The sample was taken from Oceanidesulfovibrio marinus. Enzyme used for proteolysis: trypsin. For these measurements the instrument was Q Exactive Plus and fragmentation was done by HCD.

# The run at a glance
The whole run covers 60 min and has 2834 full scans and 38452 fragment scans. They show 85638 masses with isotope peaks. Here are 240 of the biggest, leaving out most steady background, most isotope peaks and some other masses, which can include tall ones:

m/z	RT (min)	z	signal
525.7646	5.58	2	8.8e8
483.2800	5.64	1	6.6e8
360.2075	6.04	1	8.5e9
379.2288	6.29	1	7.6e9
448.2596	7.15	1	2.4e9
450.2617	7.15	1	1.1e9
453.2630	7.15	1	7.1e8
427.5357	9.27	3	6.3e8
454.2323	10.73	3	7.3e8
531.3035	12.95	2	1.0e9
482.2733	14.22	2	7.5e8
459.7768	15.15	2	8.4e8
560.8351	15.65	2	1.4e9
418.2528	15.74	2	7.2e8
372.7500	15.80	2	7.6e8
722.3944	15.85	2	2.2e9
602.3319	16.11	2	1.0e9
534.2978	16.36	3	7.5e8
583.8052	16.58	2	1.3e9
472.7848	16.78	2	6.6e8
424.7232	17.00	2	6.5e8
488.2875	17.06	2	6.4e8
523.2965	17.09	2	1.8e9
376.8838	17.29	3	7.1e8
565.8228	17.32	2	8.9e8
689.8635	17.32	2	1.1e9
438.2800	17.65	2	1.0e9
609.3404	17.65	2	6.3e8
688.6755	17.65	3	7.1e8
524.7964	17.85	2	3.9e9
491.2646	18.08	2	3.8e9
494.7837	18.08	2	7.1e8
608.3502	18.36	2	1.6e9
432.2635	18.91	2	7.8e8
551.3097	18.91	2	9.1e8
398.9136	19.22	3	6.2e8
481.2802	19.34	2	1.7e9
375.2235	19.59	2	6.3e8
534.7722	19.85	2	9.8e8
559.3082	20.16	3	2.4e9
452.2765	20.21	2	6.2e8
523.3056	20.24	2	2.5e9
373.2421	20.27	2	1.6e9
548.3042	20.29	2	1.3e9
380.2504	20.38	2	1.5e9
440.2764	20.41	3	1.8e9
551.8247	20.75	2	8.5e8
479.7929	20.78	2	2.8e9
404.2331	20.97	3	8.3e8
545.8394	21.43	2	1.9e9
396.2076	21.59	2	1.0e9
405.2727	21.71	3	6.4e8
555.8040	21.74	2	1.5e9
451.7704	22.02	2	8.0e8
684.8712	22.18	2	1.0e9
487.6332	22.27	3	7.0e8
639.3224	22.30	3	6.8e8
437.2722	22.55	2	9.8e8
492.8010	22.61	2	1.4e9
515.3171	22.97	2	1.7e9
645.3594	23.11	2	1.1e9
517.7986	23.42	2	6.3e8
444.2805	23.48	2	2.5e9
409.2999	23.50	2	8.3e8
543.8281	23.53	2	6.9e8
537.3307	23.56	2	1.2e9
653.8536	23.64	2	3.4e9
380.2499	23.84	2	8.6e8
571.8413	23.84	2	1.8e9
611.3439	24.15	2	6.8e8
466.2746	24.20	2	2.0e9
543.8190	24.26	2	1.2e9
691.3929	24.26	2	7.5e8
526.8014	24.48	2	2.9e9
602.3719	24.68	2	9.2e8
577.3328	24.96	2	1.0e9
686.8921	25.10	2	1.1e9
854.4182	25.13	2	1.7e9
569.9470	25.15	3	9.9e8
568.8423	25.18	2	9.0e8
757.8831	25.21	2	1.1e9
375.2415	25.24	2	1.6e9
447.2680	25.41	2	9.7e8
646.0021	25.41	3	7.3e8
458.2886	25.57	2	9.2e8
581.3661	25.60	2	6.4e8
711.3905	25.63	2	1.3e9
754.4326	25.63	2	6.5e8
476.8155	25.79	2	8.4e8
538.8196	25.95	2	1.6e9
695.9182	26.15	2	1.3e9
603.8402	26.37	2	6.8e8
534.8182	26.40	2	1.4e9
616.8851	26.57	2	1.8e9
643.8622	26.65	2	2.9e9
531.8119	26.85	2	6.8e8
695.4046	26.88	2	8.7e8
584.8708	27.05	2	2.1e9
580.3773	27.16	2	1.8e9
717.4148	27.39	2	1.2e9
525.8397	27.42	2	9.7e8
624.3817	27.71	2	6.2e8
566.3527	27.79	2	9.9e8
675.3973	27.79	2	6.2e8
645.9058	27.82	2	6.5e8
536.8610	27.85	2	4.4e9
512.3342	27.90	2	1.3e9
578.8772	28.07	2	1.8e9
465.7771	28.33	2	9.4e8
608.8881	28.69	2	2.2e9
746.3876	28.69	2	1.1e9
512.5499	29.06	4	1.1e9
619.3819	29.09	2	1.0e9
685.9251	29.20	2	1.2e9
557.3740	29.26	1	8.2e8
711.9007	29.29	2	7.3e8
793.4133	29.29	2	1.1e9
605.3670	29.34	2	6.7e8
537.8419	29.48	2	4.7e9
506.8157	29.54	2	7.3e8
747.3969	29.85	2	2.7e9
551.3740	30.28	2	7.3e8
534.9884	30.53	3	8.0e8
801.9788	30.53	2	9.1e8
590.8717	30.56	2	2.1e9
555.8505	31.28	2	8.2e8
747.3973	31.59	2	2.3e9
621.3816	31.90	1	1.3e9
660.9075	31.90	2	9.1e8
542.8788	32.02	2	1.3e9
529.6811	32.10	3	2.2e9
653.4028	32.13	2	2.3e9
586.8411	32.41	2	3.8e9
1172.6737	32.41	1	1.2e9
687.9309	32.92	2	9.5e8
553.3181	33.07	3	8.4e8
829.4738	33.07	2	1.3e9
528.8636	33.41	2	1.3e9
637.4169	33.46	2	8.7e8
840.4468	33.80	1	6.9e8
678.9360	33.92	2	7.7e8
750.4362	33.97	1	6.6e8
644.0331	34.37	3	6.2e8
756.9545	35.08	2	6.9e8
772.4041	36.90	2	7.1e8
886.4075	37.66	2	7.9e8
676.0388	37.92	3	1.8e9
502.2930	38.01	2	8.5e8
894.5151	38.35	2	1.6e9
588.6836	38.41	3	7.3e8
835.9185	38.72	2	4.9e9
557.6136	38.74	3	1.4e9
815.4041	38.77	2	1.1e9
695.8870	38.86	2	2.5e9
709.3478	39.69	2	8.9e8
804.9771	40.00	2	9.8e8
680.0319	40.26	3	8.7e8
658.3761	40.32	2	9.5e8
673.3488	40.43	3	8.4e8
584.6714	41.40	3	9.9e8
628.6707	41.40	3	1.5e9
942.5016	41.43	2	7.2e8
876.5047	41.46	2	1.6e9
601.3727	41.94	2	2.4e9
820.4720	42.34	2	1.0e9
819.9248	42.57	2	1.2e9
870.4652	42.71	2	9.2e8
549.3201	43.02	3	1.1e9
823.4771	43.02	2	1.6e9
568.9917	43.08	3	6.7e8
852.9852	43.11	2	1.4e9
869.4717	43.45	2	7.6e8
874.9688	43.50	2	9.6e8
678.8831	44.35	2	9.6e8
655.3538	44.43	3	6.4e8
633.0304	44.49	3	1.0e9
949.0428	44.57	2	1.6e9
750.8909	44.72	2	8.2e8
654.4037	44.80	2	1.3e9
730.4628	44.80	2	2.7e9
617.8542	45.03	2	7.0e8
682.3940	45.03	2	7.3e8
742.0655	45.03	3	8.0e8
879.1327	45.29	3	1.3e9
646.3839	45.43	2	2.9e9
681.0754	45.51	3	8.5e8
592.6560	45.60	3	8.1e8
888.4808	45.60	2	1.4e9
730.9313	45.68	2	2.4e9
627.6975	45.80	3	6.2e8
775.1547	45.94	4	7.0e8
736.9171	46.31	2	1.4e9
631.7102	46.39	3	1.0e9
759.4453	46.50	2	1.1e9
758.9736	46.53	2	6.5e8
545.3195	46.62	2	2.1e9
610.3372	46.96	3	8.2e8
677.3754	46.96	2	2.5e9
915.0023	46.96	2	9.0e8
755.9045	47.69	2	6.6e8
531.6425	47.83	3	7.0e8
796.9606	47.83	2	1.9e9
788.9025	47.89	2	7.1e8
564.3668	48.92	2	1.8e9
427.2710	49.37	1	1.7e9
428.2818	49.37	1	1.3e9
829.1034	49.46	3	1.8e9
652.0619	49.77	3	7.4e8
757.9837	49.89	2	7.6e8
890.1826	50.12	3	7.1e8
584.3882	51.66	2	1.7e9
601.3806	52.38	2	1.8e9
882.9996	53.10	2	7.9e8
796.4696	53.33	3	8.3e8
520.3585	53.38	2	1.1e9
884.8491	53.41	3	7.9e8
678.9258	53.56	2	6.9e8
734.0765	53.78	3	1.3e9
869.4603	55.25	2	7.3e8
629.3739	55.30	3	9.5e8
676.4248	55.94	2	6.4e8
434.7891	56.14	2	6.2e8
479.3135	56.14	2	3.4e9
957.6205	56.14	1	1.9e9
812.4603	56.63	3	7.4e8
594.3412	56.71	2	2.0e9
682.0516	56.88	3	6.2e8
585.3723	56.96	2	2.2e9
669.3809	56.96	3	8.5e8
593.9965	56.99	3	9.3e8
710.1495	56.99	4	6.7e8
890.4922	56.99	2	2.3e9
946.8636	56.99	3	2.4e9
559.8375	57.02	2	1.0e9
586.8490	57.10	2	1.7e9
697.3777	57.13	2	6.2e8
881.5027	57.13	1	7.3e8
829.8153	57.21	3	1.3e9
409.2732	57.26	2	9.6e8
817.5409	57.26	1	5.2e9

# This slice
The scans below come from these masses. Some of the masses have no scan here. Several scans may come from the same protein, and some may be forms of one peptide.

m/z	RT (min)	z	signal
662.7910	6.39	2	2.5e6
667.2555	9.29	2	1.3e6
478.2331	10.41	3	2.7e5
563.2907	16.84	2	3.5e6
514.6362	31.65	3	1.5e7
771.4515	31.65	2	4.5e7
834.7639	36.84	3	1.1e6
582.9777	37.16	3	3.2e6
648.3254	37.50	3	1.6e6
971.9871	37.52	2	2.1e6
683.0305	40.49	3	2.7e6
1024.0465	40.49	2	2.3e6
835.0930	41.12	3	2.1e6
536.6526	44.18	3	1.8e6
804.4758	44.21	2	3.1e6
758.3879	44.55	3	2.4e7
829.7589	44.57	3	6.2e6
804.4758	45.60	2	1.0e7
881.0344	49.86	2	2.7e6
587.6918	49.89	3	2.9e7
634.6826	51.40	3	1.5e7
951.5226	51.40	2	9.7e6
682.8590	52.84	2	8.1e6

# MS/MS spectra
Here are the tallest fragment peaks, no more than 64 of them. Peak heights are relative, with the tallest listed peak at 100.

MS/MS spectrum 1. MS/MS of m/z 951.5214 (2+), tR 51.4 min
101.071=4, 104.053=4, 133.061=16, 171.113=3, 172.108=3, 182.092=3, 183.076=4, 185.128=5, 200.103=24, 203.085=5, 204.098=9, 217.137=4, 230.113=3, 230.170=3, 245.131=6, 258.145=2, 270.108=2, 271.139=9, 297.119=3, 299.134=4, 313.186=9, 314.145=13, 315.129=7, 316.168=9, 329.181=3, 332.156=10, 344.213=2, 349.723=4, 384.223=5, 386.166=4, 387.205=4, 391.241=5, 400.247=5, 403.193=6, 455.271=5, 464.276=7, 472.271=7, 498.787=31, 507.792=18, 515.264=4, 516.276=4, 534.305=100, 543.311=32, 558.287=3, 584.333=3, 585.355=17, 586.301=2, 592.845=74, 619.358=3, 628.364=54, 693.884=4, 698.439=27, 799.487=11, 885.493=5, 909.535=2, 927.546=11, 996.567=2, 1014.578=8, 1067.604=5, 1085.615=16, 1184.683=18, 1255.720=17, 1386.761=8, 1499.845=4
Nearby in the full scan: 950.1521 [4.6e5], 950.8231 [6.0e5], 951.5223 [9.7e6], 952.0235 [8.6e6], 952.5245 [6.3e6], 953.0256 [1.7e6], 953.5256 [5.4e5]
Peak annotations:
- Q immonium, 101.071
- M immonium, 104.053
- y1, 133.061
- y2, 204.098
- whole tag, 230.170
- int SAV, 258.145
- int AQA, 271.139
- int LAQ, 313.186
- y3-H2O, 314.145
- y3-NH3, 315.129
- int AML, 316.168
- int SAVA, 329.181
- y3, 332.156
- b1, 344.213
- int LAQA, 384.223
- y4-NH3, 386.166
- int AMLA, 387.205
- y4, 403.193
- b2, 472.271
- y5, 516.276
- b3, 585.355
- b4, 698.439
- b5, 799.487
- b6-H2O, 909.535
- b6, 927.546
- b7-H2O, 996.567
- b7, 1014.578
- b8-H2O, 1067.604
- b8, 1085.615
- b9, 1184.683
- b10, 1255.720
- b11, 1386.761
- b12, 1499.845
Suggested sequence: (+229.16)-NQILTQSAVAMLAQAN
Assignment confidence: confident, 99%
Source protein: Flagellin (DQK91_02060, A0A6P1ZLN9)

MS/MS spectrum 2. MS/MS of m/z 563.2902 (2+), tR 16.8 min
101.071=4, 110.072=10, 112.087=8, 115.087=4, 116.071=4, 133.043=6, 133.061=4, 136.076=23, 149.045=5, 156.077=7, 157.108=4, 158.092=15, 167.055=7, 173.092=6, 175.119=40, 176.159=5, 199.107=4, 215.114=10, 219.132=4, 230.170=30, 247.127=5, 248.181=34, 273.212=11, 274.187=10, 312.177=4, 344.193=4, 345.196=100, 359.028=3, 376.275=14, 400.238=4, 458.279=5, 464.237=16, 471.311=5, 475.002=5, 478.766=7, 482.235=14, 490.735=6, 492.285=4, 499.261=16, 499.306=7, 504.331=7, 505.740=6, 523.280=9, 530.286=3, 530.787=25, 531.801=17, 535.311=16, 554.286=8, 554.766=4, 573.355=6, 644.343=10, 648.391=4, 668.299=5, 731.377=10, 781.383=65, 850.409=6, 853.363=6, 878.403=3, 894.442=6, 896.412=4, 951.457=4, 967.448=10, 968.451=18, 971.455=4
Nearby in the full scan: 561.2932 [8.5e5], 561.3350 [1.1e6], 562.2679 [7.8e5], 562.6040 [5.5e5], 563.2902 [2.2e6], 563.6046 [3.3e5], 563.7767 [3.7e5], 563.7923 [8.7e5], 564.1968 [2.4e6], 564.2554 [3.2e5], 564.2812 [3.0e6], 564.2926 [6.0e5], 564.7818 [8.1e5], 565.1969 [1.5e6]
Peak annotations:
- R-NH3 immonium, 112.087
- Y immonium, 136.076
- y1-H2O, 157.108
- y1-NH3, 158.092
- y1, 175.119
- y2-NH3, 215.114
- whole tag, 230.170
- b1, 345.196
- b2, 458.279
- y4, 482.235
- precursor-H2O 2+, 554.286
- b4, 644.343
- y6, 668.299
- b5, 731.377
- y7, 781.383
- b6, 894.442
- b7, 951.457
Suggested sequence: (+229.16)-N(+0.98)LGESYGR
Assignment confidence: confident, 99%
Source protein: Flagellin (DQK91_02060, A0A6P1ZLN9)

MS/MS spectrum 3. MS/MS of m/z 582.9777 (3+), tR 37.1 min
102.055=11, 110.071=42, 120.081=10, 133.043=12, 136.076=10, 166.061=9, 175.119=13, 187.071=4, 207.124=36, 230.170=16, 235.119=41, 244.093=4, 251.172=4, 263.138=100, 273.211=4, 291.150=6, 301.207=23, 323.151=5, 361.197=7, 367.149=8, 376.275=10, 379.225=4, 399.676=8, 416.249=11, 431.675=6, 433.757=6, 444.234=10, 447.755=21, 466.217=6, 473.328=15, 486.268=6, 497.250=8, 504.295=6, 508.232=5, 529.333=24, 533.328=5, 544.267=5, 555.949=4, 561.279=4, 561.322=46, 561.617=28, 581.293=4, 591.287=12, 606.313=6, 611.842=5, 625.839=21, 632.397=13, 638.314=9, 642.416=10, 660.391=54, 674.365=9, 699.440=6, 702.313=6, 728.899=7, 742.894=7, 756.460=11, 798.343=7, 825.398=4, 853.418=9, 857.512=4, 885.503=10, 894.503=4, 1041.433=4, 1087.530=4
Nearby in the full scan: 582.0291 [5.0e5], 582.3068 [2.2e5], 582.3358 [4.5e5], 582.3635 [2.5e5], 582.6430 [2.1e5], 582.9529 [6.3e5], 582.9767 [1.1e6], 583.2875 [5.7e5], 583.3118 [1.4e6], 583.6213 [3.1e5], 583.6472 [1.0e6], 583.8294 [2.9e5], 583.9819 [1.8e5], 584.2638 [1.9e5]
Peak annotations:
- E immonium, 102.055
- H immonium, 110.071
- F immonium, 120.081
- Y immonium, 136.076
- int PH-CO, 207.124
- whole tag, 230.170
- int PH, 235.119
- int NE, 244.093
- y2, 263.138
- a1, 273.211
- b1, 301.207
- b6 2+, 447.755
- y4, 497.250
- b7 2+, 504.295
- a3, 533.328
- y9 2+, 544.267
- b3, 561.322
- int PHLNE, 591.287
- b9 2+, 625.839
- a4, 632.397
- b4, 660.391
- b10 2+, 674.365
- b11 2+, 742.894
- y7, 853.418
- b6, 894.503
- y9, 1087.530
Suggested sequence: (+229.16)-APYVPHLNEPHPF
Assignment confidence: confident, 99%
Source protein: FAD-binding FR-type domain-containing protein (DQK91_06940, A0A6P1ZMH2)

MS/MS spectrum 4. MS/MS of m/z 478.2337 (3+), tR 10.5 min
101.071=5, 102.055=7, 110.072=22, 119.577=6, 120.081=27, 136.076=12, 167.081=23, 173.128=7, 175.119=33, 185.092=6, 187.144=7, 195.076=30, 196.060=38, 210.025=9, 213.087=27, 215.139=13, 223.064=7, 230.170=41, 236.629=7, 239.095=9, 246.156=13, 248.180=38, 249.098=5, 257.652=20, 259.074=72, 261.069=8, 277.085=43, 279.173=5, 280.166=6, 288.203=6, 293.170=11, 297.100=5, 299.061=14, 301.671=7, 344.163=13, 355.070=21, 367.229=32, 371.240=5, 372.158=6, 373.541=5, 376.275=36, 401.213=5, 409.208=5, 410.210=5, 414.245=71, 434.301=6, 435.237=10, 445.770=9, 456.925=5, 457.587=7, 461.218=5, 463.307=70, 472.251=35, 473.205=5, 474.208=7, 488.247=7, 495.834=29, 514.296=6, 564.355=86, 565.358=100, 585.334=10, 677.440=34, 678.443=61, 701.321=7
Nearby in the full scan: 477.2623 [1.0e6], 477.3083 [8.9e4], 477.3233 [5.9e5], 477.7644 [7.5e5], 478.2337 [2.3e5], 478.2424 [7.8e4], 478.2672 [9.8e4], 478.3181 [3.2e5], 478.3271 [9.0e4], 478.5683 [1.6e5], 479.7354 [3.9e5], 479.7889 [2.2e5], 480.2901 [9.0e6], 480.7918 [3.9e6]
Peak annotations:
- E immonium, 102.055
- H immonium, 110.072
- F immonium, 120.081
- y1, 175.119
- whole tag, 230.170
- y4 2+, 236.629
- y2, 246.156
- b2 2+, 257.652
- b3 2+, 293.170
- b1, 367.229
- y4, 472.251
- b2, 514.296
- b3, 585.334
- y7, 701.321
Suggested sequence: (+229.16)-HFAM(+15.99)GGDPEAR
Assignment confidence: confident, 99%
Source protein: Aminoglycoside phosphotransferase family protein (E8L03_01260, A0ABX6NCW2)

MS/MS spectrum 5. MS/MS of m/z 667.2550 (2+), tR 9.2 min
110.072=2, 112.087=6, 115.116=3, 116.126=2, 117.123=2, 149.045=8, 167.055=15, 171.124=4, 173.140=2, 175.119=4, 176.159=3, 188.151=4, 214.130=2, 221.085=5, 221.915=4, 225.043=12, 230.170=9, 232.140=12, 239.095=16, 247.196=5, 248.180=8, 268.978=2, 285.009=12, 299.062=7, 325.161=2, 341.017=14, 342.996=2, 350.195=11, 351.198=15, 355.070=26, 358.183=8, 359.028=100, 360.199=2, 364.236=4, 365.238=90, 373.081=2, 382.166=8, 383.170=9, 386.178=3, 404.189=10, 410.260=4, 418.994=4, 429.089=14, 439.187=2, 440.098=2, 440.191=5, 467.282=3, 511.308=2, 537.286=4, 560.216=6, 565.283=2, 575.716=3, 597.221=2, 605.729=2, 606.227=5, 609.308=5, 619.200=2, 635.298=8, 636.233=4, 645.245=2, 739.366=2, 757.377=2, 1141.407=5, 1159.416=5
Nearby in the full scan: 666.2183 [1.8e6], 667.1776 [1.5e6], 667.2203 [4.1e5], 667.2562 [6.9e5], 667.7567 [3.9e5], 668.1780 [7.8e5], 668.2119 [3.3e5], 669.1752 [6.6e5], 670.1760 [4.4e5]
Peak annotations: no ion series assigned
Suggested sequence: no confident match

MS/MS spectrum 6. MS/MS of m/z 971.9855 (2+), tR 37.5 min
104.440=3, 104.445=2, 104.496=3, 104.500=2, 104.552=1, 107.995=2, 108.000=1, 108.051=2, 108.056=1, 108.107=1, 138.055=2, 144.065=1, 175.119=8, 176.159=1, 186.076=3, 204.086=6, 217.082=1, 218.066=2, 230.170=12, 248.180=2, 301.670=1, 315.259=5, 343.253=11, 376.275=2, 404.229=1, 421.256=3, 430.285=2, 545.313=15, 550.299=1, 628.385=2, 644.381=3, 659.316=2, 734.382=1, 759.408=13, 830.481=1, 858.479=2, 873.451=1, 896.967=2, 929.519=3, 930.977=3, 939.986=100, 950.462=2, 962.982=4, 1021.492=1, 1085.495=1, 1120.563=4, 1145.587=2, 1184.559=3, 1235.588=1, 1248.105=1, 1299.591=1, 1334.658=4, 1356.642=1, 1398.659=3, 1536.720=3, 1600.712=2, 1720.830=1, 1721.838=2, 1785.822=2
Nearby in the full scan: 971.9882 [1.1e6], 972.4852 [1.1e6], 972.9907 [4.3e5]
Peak annotations:
- y1, 175.119
- whole tag, 230.170
- a1, 315.259
- b1, 343.253
- y3-NH3, 404.229
- y3, 421.256
- b2, 430.285
- b3, 545.313
- y4, 550.299
- b4, 644.381
- y6-CH4SO, 734.382
- b5, 759.408
- a6, 830.481
- b6, 858.479
- b7, 929.519
- precursor-CH4SO 2+, 939.986
- y8-CH4SO, 950.462
- precursor-H2O 2+, 962.982
- y9-CH4SO, 1021.492
- y9, 1085.495
- y10-CH4SO, 1120.563
- b9, 1145.587
- y10, 1184.559
- y11-CH4SO, 1235.588
- y11, 1299.591
- y12-CH4SO, 1334.658
- y12, 1398.659
- y14-CH4SO, 1536.720
- y14, 1600.712
Suggested sequence: (+229.16)-ISDVDVASEM(+15.99)TEFVR
Assignment confidence: confident, 99%
Source protein: Flagellin (DQK91_02060, A0A6P1ZLN9)

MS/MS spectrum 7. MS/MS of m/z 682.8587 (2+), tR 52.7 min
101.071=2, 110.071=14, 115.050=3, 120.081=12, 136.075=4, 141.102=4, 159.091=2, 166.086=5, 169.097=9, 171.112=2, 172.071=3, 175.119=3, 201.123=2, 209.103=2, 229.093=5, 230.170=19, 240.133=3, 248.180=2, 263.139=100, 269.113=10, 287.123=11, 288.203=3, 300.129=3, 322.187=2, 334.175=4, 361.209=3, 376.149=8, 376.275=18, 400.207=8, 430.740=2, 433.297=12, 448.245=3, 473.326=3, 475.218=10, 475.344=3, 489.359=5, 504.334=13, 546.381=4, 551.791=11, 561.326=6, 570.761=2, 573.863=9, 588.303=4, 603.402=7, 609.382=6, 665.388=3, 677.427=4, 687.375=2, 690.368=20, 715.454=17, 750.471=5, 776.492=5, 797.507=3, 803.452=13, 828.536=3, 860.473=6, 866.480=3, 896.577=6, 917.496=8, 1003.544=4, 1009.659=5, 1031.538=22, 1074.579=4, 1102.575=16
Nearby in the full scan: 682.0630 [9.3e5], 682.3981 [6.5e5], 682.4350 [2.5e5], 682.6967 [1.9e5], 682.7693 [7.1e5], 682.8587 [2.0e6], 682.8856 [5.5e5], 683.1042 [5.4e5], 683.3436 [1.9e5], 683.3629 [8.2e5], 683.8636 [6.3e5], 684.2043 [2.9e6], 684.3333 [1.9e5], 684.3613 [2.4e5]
Peak annotations:
- int GG, 115.050
- F immonium, 120.081
- int AP-CO, 141.102
- y1, 166.086
- int AP, 169.097
- int LG, 171.112
- int GN, 172.071
- int SL, 201.123
- int GGN, 229.093
- whole tag, 230.170
- y2, 263.139
- int GGNA, 300.129
- y3, 334.175
- b1, 361.209
- b2, 448.245
- b3, 561.326
- b4, 690.368
- b5, 803.452
- b6, 860.473
- b7, 917.496
- a8, 1003.544
- b8, 1031.538
- a9, 1074.579
- b9, 1102.575
Suggested sequence: (+229.16)-MSLELGGNAPF
Assignment confidence: confident, 99%
Source protein: NAD-dependent succinate-semialdehyde dehydrogenase (E8L03_07105, A0ABX6NEH9)

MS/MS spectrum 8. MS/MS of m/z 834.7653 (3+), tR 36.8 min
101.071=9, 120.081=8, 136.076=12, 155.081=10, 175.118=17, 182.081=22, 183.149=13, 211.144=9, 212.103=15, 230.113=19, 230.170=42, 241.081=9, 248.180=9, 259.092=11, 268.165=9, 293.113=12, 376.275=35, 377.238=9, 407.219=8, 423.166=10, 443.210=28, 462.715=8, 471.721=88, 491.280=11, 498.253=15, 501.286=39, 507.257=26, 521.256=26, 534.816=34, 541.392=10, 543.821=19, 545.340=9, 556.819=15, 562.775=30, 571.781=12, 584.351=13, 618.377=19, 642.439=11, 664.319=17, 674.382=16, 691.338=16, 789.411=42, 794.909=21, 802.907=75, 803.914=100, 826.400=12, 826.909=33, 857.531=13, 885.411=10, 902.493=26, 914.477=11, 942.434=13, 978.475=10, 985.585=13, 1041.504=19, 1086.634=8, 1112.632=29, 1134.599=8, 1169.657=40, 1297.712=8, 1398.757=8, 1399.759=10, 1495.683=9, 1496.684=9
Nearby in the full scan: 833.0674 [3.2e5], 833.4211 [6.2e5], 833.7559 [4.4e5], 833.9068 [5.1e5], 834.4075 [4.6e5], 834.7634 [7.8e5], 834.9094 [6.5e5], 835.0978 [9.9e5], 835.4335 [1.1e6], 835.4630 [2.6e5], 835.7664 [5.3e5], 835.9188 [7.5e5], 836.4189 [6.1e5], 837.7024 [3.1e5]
Peak annotations:
- Q immonium, 101.071
- y1, 175.118
- whole tag, 230.170
- y5, 545.340
- y10 2+, 556.819
- y6, 674.382
- y7, 789.411
- y8, 902.493
- y10, 1112.632
- y11, 1169.657
- y12, 1297.712
- y13, 1398.757
- y13 isotope, 1399.759
Suggested sequence: (+229.16)-VGNGM(+15.99)EDGVTQGPLIDESAVIR
Assignment confidence: fairly confident, 90%
Source protein: NAD-dependent succinate-semialdehyde dehydrogenase (E8L03_07105, A0ABX6NEH9)

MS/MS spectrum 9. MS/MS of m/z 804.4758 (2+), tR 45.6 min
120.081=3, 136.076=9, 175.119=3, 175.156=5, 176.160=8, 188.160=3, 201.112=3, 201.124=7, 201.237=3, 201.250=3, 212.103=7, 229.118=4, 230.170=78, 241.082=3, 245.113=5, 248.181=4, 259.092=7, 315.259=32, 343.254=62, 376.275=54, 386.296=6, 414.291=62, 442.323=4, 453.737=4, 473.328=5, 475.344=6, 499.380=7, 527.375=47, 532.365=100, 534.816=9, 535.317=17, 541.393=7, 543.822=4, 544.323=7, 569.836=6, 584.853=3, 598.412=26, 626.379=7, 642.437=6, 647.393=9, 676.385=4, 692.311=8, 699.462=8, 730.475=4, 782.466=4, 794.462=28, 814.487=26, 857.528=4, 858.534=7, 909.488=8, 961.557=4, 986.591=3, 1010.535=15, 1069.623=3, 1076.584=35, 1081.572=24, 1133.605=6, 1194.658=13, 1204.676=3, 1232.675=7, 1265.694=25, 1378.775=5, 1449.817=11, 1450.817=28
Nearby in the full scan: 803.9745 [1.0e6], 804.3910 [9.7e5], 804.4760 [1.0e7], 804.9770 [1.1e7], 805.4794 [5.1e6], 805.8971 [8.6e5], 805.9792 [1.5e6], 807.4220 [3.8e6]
Peak annotations:
- F immonium, 120.081
- whole tag, 230.170
- a1, 315.259
- b1, 343.254
- y1, 376.275
- a2, 386.296
- b2, 414.291
- y2, 475.344
- a3, 499.380
- b3, 527.375
- y3, 532.365
- b4, 598.412
- y4, 647.393
- b5, 699.462
- y5, 794.462
- b6, 814.487
- y6, 909.488
- b7, 961.557
- y7, 1010.535
- b8, 1076.584
- y8, 1081.572
- b9, 1133.605
- y9, 1194.658
- a10, 1204.676
- b10, 1232.675
- y10, 1265.694
Suggested sequence: (+229.16)-IAIATDFN(+0.98)GVK(+229.16)
Assignment confidence: confident, 99%
Source protein: Flagellin (DQK91_02060, A0A6P1ZLN9)

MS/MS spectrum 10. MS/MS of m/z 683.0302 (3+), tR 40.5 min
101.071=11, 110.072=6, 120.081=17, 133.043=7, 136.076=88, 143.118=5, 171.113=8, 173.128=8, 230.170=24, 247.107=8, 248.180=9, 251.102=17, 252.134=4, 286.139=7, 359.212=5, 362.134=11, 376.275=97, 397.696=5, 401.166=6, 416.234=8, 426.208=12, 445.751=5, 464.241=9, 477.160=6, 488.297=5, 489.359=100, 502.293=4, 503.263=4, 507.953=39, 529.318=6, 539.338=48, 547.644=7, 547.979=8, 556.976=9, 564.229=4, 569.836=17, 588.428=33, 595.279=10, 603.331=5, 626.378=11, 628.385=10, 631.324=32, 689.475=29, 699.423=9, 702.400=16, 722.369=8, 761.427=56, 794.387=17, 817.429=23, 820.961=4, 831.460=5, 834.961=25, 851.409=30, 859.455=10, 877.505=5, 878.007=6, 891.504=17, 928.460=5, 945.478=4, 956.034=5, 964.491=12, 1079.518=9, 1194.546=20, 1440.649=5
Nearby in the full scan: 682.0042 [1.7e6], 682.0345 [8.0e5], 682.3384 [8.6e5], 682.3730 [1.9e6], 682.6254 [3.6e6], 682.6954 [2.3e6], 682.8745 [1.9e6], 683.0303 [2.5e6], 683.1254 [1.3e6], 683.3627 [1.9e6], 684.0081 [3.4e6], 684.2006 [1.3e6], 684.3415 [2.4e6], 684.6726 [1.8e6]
Peak annotations:
- Q immonium, 101.071
- Y immonium, 136.076
- int GL-CO, 143.118
- int GL, 171.113
- whole tag, 230.170
- int GLD, 286.139
- b1, 359.212
- y1, 376.275
- int GLDD, 401.166
- b2, 416.234
- y2, 489.359
- b3, 503.263
- y3, 588.428
- a4, 603.331
- b4, 631.324
- y4, 689.475
- b5, 794.387
- b6, 851.409
- b7, 964.491
- b8, 1079.518
- b9, 1194.546
- b11-H2O, 1440.649
Suggested sequence: (+229.16)-EGSQYGLDDYTVLK(+229.16) isolated at M+1
Assignment confidence: confident, 99%
Source protein: NAD-dependent succinate-semialdehyde dehydrogenase (E8L03_07105, A0ABX6NEH9)

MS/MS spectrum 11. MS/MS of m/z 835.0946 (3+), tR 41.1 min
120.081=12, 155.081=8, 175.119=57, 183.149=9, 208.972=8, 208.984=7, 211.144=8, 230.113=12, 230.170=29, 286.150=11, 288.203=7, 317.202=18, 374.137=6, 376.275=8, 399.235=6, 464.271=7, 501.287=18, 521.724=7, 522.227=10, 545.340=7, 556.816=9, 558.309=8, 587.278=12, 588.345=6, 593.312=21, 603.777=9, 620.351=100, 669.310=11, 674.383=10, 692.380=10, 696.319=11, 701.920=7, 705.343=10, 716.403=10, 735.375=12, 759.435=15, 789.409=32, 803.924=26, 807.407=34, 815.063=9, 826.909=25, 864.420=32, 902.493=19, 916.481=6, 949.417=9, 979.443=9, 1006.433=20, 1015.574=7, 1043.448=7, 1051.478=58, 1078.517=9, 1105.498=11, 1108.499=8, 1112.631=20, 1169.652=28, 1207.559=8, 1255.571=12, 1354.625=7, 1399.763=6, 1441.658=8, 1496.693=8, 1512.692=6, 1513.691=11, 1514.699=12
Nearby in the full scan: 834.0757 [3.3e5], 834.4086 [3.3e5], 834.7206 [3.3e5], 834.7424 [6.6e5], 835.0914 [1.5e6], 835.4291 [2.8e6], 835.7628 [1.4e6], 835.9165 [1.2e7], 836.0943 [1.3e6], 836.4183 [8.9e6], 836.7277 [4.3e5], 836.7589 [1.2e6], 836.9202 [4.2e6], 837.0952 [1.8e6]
Relative to scan 8, the neutral mass is about 0.99 Da heavier. Shared peaks include scan 8's y1, y5, y6, y7, y8, y10, y10 2+ and y11.
Peak annotations:
- y1, 175.119
- whole tag, 230.170
- y2, 288.203
- b3, 501.287
- y5, 545.340
- y10 2+, 556.816
- b4, 558.309
- y6, 674.383
- b5, 705.343
- y7, 789.409
- y8, 902.493
- b7, 949.417
- b8, 1006.433
- y9, 1015.574
- b9, 1105.498
- y10, 1112.631
- y11, 1169.652
Suggested sequence: (+229.16)-VGN(+0.98)GM(+15.99)EDGVTQGPLIDESAVIR
Assignment confidence: fairly confident, 95%
Source protein: NAD-dependent succinate-semialdehyde dehydrogenase (E8L03_07105, A0ABX6NEH9)

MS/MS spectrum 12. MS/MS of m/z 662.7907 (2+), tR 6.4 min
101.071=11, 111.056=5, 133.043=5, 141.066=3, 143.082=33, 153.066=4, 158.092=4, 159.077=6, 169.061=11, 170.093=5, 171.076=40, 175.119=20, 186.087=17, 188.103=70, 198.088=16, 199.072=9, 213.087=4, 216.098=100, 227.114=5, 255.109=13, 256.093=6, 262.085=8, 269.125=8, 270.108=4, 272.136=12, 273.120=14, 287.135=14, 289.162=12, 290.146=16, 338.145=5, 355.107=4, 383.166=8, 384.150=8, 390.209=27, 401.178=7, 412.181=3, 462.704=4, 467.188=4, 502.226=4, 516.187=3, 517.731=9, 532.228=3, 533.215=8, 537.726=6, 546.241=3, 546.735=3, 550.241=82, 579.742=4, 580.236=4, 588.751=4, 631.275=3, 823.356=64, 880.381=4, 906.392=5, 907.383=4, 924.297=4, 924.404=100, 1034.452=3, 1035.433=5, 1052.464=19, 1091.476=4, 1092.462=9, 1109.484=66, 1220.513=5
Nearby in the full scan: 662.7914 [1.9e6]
Peak annotations:
- Q immonium, 101.071
- C(cam) immonium, 133.043
- int TG-H2O, 141.066
- y1-NH3, 158.092
- int TG, 159.077
- y1, 175.119
- int GQ, 186.087
- a2, 188.103
- b2-H2O, 198.088
- b2-NH3, 199.072
- b2, 216.098
- b3-H2O, 255.109
- b3-NH3, 256.093
- int TC(+57.02), 262.085
- int TGQ-H2O, 269.125
- y2-NH3, 272.136
- b3, 273.120
- int TGQ, 287.135
- y2, 289.162
- b4-H2O, 383.166
- b4-NH3, 384.150
- y3, 390.209
- b4, 401.178
- y6 2+, 412.181
- y7 2+, 462.704
- b5, 502.226
- y8-H2O 2+, 517.731
- y4-H2O, 532.228
- y4-NH3, 533.215
- y9-H2O 2+, 546.241
- y9-NH3 2+, 546.735
- y4, 550.241
- y6, 823.356
- y7-H2O, 906.392
- y7-NH3, 907.383
- y7, 924.404
- y8-H2O, 1034.452
- y8-NH3, 1035.433
- y8, 1052.464
- y9-H2O, 1091.476
- y9-NH3, 1092.462
- y9, 1109.484
Suggested sequence: NTGQTC(+57.02)IC(+57.02)TNR
Assignment confidence: confident, 99%
Source protein: NAD-dependent succinate-semialdehyde dehydrogenase (E8L03_07105, A0ABX6NEH9)

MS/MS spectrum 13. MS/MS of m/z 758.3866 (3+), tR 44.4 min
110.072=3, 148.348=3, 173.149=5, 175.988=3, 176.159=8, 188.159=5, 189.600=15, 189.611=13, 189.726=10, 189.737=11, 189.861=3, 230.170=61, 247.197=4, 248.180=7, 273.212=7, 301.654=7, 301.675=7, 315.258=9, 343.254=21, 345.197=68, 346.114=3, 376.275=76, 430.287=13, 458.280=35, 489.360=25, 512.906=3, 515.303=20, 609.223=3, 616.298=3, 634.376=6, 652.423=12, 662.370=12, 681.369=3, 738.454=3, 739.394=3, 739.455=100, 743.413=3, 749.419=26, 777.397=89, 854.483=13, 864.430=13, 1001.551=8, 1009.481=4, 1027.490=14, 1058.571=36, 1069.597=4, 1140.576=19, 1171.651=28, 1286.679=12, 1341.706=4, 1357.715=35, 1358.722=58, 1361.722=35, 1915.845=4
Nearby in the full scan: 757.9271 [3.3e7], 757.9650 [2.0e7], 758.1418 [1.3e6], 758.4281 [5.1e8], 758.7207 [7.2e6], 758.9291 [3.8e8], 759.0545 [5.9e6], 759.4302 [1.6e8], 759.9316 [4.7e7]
Peak annotations: no ion series assigned
Suggested sequence: unidentified
Some peaks fit a peptide that may have been co-isolated: (+229.16)-DLGFDSYLK(+229.16) (2+, m/z 758.43): y1 376.275, b2 458.280, y2 489.360, b3 515.303, y3 652.423, b4 662.370, y4 739.455, b5 777.397, y5 854.483, b6 864.430, y6 1001.551, b7 1027.490, y7 1058.571, b8 1140.576, y8 1171.651

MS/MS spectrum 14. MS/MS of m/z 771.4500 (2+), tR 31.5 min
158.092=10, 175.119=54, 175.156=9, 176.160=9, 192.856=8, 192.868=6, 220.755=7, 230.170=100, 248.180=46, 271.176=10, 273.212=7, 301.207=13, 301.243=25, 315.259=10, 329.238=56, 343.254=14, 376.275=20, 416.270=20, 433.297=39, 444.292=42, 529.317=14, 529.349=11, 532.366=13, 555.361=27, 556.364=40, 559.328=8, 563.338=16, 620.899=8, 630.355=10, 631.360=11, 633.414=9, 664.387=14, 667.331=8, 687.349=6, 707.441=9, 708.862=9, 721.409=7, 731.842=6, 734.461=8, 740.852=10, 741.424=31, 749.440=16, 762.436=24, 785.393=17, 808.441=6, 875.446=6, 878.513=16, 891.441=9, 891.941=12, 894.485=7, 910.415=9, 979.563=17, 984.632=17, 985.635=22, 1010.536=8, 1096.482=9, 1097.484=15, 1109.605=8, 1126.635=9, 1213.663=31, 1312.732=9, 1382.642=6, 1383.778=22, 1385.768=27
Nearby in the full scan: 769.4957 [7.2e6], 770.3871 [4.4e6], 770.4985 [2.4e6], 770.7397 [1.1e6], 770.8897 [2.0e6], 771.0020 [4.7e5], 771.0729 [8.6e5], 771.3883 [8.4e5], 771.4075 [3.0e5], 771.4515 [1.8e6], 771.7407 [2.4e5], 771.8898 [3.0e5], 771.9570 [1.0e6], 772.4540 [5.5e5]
Peak annotations:
- whole tag, 230.170
- a1, 301.243
- b1, 329.238
- y1, 376.275
- b2, 416.270
- y2, 433.297
- y3, 532.366
- b3, 563.338
- y4, 633.414
- b4, 664.387
- b5, 721.409
- y5, 734.461
- b6, 808.441
- y7, 878.513
- y8, 979.563
- b8, 1010.536
- b9, 1109.605
- y9, 1126.635
- y10, 1213.663
Suggested sequence: (+229.16)-VSFTGSTTVGK(+229.16)
Assignment confidence: confident, 99%
Source protein: NAD-dependent succinate-semialdehyde dehydrogenase (E8L03_07105, A0ABX6NEH9)

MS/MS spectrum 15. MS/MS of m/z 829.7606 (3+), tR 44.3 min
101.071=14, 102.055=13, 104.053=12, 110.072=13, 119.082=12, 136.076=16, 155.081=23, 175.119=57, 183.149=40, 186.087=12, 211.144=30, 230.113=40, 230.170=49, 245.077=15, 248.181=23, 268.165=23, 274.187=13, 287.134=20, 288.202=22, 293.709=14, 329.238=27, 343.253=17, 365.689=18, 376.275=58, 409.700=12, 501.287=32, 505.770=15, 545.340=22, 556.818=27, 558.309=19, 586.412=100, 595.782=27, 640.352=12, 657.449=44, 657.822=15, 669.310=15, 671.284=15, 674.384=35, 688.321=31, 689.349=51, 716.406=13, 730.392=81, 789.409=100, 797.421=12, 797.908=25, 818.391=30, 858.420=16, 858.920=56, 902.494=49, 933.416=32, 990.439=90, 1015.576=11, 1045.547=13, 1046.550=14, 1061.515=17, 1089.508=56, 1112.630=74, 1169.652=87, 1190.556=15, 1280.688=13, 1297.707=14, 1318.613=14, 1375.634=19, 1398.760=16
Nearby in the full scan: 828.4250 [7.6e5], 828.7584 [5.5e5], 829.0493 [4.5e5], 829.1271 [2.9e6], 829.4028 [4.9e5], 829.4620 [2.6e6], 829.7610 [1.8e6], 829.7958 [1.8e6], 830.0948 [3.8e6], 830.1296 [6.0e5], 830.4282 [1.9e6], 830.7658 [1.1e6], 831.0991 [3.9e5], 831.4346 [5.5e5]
Compared with scan 11, the neutral mass is about 16.00 Da lighter. Shared peaks include that scan's y5, y6, y7, y8, y9, y10, y10 2+ and y11. Moved by the same mass: that scan's b5 to 689.349, b7 to 933.416, b8 to 990.439, b9 to 1089.508.
Peak annotations:
- Q immonium, 101.071
- E immonium, 102.055
- M immonium, 104.053
- int GP, 155.081
- y1, 175.119
- int PL-CO, 183.149
- int QG, 186.087
- int PL, 211.144
- int TQ, 230.113
- whole tag, 230.170
- int ED, 245.077
- int GPL, 268.165
- int TQG, 287.134
- y2, 288.202
- b1, 329.238
- b3, 501.287
- y5, 545.340
- y10 2+, 556.818
- b4, 558.309
- y12-H2O 2+, 640.352
- y6, 674.384
- b5, 689.349
- y7, 789.409
- b6, 818.391
- y8, 902.494
- b7, 933.416
- b8, 990.439
- y9, 1015.576
- a9, 1061.515
- b9, 1089.508
- y10, 1112.630
- y11, 1169.652
- b10, 1190.556
- y12-NH3, 1280.688
- y12, 1297.707
- b11, 1318.613
- b12, 1375.634
- y13, 1398.760
Suggested sequence: (+229.16)-VGN(+0.98)GMEDGVTQGPLIDESAVIR
Assignment confidence: confident, 98%
Source protein: NAD-dependent succinate-semialdehyde dehydrogenase (E8L03_07105, A0ABX6NEH9)

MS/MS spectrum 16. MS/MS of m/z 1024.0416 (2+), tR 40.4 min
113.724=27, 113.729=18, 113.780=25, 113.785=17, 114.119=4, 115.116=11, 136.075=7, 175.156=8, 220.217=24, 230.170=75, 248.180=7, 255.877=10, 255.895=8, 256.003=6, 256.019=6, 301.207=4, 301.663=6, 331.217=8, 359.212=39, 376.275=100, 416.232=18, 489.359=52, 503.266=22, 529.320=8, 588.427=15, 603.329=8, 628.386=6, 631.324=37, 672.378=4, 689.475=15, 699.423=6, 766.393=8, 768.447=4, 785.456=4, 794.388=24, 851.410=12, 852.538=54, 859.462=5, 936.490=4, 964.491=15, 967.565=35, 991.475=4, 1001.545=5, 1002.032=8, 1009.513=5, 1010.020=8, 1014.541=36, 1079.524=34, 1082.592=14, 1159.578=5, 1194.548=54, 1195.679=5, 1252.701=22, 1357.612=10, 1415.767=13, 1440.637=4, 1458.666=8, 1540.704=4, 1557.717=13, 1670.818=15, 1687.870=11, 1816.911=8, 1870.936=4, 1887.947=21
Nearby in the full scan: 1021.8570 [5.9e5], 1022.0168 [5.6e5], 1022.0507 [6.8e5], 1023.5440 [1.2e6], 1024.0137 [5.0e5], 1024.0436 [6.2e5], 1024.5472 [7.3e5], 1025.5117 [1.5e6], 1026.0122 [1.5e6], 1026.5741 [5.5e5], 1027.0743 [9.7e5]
Peak annotations:
- Y immonium, 136.075
- whole tag, 230.170
- a1, 331.217
- b1, 359.212
- y1, 376.275
- b2, 416.232
- y2, 489.359
- b3, 503.266
- y3, 588.427
- a4, 603.329
- b4, 631.324
- y4, 689.475
- a5, 766.393
- b5, 794.388
- b6, 851.410
- y5, 852.538
- b7, 964.491
- y6, 967.565
- precursor-H2O 2+, 1014.541
- b8, 1079.524
- y7, 1082.592
- b9, 1194.548
- y8, 1195.679
- y9, 1252.701
- b10, 1357.612
- y10, 1415.767
- b11-H2O, 1440.637
- b11, 1458.666
- b12-NH3, 1540.704
- b12, 1557.717
- b13, 1670.818
- y13, 1687.870
Suggested sequence: (+229.16)-EGSQYGLDDYTVLK(+229.16) isolated at M+1
Assignment confidence: confident, 99%
Source protein: NAD-dependent succinate-semialdehyde dehydrogenase (E8L03_07105, A0ABX6NEH9)

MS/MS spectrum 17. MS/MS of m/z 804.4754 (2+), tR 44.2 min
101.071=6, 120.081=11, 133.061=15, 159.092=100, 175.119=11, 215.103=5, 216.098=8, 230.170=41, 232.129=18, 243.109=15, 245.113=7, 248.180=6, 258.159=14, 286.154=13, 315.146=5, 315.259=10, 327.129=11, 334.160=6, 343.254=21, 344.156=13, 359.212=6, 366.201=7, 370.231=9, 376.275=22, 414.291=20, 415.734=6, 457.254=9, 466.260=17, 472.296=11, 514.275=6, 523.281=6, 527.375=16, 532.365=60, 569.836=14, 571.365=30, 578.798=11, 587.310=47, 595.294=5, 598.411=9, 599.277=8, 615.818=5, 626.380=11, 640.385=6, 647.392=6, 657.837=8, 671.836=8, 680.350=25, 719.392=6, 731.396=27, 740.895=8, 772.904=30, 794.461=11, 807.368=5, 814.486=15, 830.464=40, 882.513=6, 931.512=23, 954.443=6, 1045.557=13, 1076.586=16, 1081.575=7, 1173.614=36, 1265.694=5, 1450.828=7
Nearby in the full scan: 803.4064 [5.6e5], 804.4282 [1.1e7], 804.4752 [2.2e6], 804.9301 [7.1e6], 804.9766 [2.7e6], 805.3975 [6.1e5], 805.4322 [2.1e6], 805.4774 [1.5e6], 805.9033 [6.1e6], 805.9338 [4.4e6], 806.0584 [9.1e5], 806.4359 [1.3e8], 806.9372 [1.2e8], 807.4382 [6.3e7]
Same precursor as scan 9. The peaks in common include that scan's b6, b8, y1, y3, y4, y5, y8 and y10.
Peak annotations:
- F immonium, 120.081
- whole tag, 230.170
- a1, 315.259
- b1, 343.254
- y1, 376.275
- b2, 414.291
- b3, 527.375
- y3, 532.365
- b4, 598.411
- y4, 647.392
- y5, 794.461
- b6, 814.486
- b8, 1076.586
- y8, 1081.575
- y10, 1265.694
Suggested sequence: (+229.16)-IAIATDFN(+0.98)GVK(+229.16)
Assignment confidence: confident, 99%
Source protein: Flagellin (DQK91_02060, A0A6P1ZLN9)

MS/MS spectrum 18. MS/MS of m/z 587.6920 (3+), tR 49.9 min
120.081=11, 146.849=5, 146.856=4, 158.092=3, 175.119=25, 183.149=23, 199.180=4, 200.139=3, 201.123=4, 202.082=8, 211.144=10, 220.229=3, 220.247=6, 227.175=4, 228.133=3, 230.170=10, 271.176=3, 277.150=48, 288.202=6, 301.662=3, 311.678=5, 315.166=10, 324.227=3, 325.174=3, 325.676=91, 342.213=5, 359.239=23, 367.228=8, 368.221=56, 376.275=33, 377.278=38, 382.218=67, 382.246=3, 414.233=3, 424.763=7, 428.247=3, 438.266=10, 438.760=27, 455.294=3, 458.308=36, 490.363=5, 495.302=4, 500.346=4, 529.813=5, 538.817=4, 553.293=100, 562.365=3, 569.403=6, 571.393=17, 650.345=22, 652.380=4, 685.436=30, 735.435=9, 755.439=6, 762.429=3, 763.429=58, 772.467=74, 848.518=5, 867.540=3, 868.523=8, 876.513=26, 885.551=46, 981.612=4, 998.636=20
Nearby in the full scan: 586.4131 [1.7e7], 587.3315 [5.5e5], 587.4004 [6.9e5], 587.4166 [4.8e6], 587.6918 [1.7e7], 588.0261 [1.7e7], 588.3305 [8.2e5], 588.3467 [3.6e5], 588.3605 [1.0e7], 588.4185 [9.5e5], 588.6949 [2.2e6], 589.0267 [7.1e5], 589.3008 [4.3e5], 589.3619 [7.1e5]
Peak annotations:
- y1-NH3, 158.092
- y1, 175.119
- int PL-CO, 183.149
- int LL-CO, 199.180
- int NL-CO, 200.139
- int LS, 201.123
- int SN, 202.082
- int PL, 211.144
- int LL, 227.175
- int NL, 228.133
- whole tag, 230.170
- y2-NH3, 271.176
- b3 2+, 277.150
- y2, 288.202
- int LSN, 315.166
- int PLL, 324.227
- b4 2+, 325.676
- y3-NH3, 342.213
- y3, 359.239
- b1, 367.228
- b5 2+, 382.218
- int SNLV, 414.233
- int LLSN, 428.247
- b2, 438.266
- b6 2+, 438.760
- y4, 458.308
- b7 2+, 495.302
- b8-H2O 2+, 529.813
- b8 2+, 538.817
- b3, 553.293
- y5, 571.393
- b4, 650.345
- b10 2+, 652.380
- y6, 685.436
- a5, 735.435
- y7-NH3, 755.439
- b5, 763.429
- y7, 772.467
- a6, 848.518
- y8-H2O, 867.540
- y8-NH3, 868.523
- b6, 876.513
- y8, 885.551
- y9-NH3, 981.612
- y9, 998.636
Suggested sequence: (+229.16)-HADPLLLSNLVALR
Assignment confidence: confident, 99%
Source protein: TetR/AcrR family transcriptional regulator (E8L03_10475, A0ABX6NH03)

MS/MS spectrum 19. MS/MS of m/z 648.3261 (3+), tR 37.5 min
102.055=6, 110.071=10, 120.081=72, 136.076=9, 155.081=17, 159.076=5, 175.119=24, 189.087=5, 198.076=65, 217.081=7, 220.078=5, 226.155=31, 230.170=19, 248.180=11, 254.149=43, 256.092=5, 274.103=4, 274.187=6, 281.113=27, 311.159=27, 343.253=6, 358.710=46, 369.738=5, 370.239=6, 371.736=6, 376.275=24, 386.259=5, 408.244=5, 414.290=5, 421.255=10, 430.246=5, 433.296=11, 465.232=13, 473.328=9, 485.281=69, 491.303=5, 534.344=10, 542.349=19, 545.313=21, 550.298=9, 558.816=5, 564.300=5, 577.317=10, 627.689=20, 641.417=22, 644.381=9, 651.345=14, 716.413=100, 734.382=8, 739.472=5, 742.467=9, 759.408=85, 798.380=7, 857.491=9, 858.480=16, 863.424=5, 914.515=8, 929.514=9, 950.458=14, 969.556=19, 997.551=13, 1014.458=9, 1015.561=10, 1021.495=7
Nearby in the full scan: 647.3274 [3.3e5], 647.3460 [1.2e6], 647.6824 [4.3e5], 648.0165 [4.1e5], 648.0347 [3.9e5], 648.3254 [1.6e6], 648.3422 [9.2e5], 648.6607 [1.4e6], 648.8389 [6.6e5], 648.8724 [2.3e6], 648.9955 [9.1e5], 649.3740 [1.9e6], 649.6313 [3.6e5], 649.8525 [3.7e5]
The same neutral mass as scan 6, in a different charge state and at about the same time. The peaks in common include that scan's b3, b4, b5, b6, b7, y1, y3 and y4.
Peak annotations:
- E immonium, 102.055
- F immonium, 120.081
- y1, 175.119
- whole tag, 230.170
- y2, 274.187
- b1, 343.253
- y3, 421.255
- b3, 545.313
- y4, 550.298
- b4, 644.381
- y5, 651.345
- y6-CH4SO, 734.382
- b5, 759.408
- y6, 798.380
- b6, 858.480
- y7-CH4SO, 863.424
- b7, 929.514
- y8-CH4SO, 950.458
- y8, 1014.458
- y9-CH4SO, 1021.495
Suggested sequence: (+229.16)-ISDVDVASEM(+15.99)TEFVR
Assignment confidence: confident, 99%
Source protein: Flagellin (DQK91_02060, A0A6P1ZLN9)

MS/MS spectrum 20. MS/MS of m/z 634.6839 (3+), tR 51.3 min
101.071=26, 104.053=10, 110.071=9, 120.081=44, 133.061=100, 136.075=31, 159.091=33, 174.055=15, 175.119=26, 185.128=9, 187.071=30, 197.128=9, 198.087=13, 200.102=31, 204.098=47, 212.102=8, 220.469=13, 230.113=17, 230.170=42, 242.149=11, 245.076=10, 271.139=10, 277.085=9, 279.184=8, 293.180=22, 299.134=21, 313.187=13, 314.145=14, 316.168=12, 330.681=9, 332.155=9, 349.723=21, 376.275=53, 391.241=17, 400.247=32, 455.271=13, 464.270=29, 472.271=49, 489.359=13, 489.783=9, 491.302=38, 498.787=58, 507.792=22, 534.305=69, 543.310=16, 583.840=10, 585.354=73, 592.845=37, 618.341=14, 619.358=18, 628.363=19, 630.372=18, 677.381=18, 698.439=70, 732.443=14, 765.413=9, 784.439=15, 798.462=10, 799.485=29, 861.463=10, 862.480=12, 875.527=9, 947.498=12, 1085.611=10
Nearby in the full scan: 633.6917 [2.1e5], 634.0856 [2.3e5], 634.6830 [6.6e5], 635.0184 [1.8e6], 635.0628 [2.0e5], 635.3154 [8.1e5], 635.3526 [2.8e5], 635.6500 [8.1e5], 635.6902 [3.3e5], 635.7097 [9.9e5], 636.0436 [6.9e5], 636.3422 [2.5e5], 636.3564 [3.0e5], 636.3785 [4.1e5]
The same neutral mass as scan 1, in a different charge state and at about the same time. The peaks in common include that scan's b2, b3, b4, b5, b8, y1, y2 and y3.
Peak annotations:
- Q immonium, 101.071
- M immonium, 104.053
- y1, 133.061
- y2-NH3, 187.071
- y2, 204.098
- whole tag, 230.170
- int AVA, 242.149
- int AQA, 271.139
- int LAQ, 313.187
- y3-H2O, 314.145
- int AML, 316.168
- y3, 332.155
- b2, 472.271
- b3, 585.354
- b4, 698.439
- b5, 799.485
- b8, 1085.611
Suggested sequence: (+229.16)-NQILTQSAVAMLAQAN
Assignment confidence: confident, 99%
Source protein: Flagellin (DQK91_02060, A0A6P1ZLN9)

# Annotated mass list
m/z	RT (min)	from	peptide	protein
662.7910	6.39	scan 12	NTGQTC(+57.02)IC(+57.02)TNR	NAD-dependent succinate-semialdehyde dehydrogenase (A0ABX6NEH9)
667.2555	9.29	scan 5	unknown	-
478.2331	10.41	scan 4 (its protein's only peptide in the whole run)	(+229.16)-HFAM(+15.99)GGDPEAR	Aminoglycoside phosphotransferase family protein (A0ABX6NCW2) (rests on one peptide)
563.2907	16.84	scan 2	(+229.16)-N(+0.98)LGESYGR	Flagellin (A0A6P1ZLN9)
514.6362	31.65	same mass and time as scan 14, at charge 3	(+229.16)-VSFTGSTTVGK(+229.16)	NAD-dependent succinate-semialdehyde dehydrogenase (A0ABX6NEH9)
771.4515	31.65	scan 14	(+229.16)-VSFTGSTTVGK(+229.16)	NAD-dependent succinate-semialdehyde dehydrogenase (A0ABX6NEH9)
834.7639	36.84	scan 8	(+229.16)-VGNGM(+15.99)EDGVTQGPLIDESAVIR	NAD-dependent succinate-semialdehyde dehydrogenase (A0ABX6NEH9)
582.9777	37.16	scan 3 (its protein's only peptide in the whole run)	(+229.16)-APYVPHLNEPHPF	FAD-binding FR-type domain-containing protein (A0A6P1ZMH2) (rests on one peptide)
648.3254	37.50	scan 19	(+229.16)-ISDVDVASEM(+15.99)TEFVR	Flagellin (A0A6P1ZLN9)
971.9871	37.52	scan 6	(+229.16)-ISDVDVASEM(+15.99)TEFVR	Flagellin (A0A6P1ZLN9)
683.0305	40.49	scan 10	(+229.16)-EGSQYGLDDYTVLK(+229.16) isolated at M+1	NAD-dependent succinate-semialdehyde dehydrogenase (A0ABX6NEH9)
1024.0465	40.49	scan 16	(+229.16)-EGSQYGLDDYTVLK(+229.16) isolated at M+1	NAD-dependent succinate-semialdehyde dehydrogenase (A0ABX6NEH9)
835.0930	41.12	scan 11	(+229.16)-VGN(+0.98)GM(+15.99)EDGVTQGPLIDESAVIR	NAD-dependent succinate-semialdehyde dehydrogenase (A0ABX6NEH9)
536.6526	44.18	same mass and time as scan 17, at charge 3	(+229.16)-IAIATDFN(+0.98)GVK(+229.16)	Flagellin (A0A6P1ZLN9)
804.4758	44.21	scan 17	(+229.16)-IAIATDFN(+0.98)GVK(+229.16)	Flagellin (A0A6P1ZLN9)
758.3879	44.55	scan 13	unknown	-
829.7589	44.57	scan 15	(+229.16)-VGN(+0.98)GMEDGVTQGPLIDESAVIR	NAD-dependent succinate-semialdehyde dehydrogenase (A0ABX6NEH9)
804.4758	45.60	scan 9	(+229.16)-IAIATDFN(+0.98)GVK(+229.16)	Flagellin (A0A6P1ZLN9)
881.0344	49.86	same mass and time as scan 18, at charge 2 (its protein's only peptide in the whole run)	(+229.16)-HADPLLLSNLVALR	TetR/AcrR family transcriptional regulator (A0ABX6NH03) (rests on one peptide)
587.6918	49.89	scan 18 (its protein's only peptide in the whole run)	(+229.16)-HADPLLLSNLVALR	TetR/AcrR family transcriptional regulator (A0ABX6NH03) (rests on one peptide)
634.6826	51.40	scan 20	(+229.16)-NQILTQSAVAMLAQAN	Flagellin (A0A6P1ZLN9)
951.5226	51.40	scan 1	(+229.16)-NQILTQSAVAMLAQAN	Flagellin (A0A6P1ZLN9)
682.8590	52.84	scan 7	(+229.16)-MSLELGGNAPF	NAD-dependent succinate-semialdehyde dehydrogenase (A0ABX6NEH9)

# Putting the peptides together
- Scans 1, 2, 6, 9, 17, 19 and 20: 4 peptides of Flagellin (DQK91_02060, A0A6P1ZLN9). These scans cover residues 17-24, 126-136 and 253-283 of its 296 residues.
- Scans 7, 8, 10, 11, 12, 14, 15 and 16: 5 peptides of NAD-dependent succinate-semialdehyde dehydrogenase (E8L03_07105, A0ABX6NEH9). These scans cover residues 229-239, 252-262, 284-294, 318-339 and 463-476 of its 485 residues.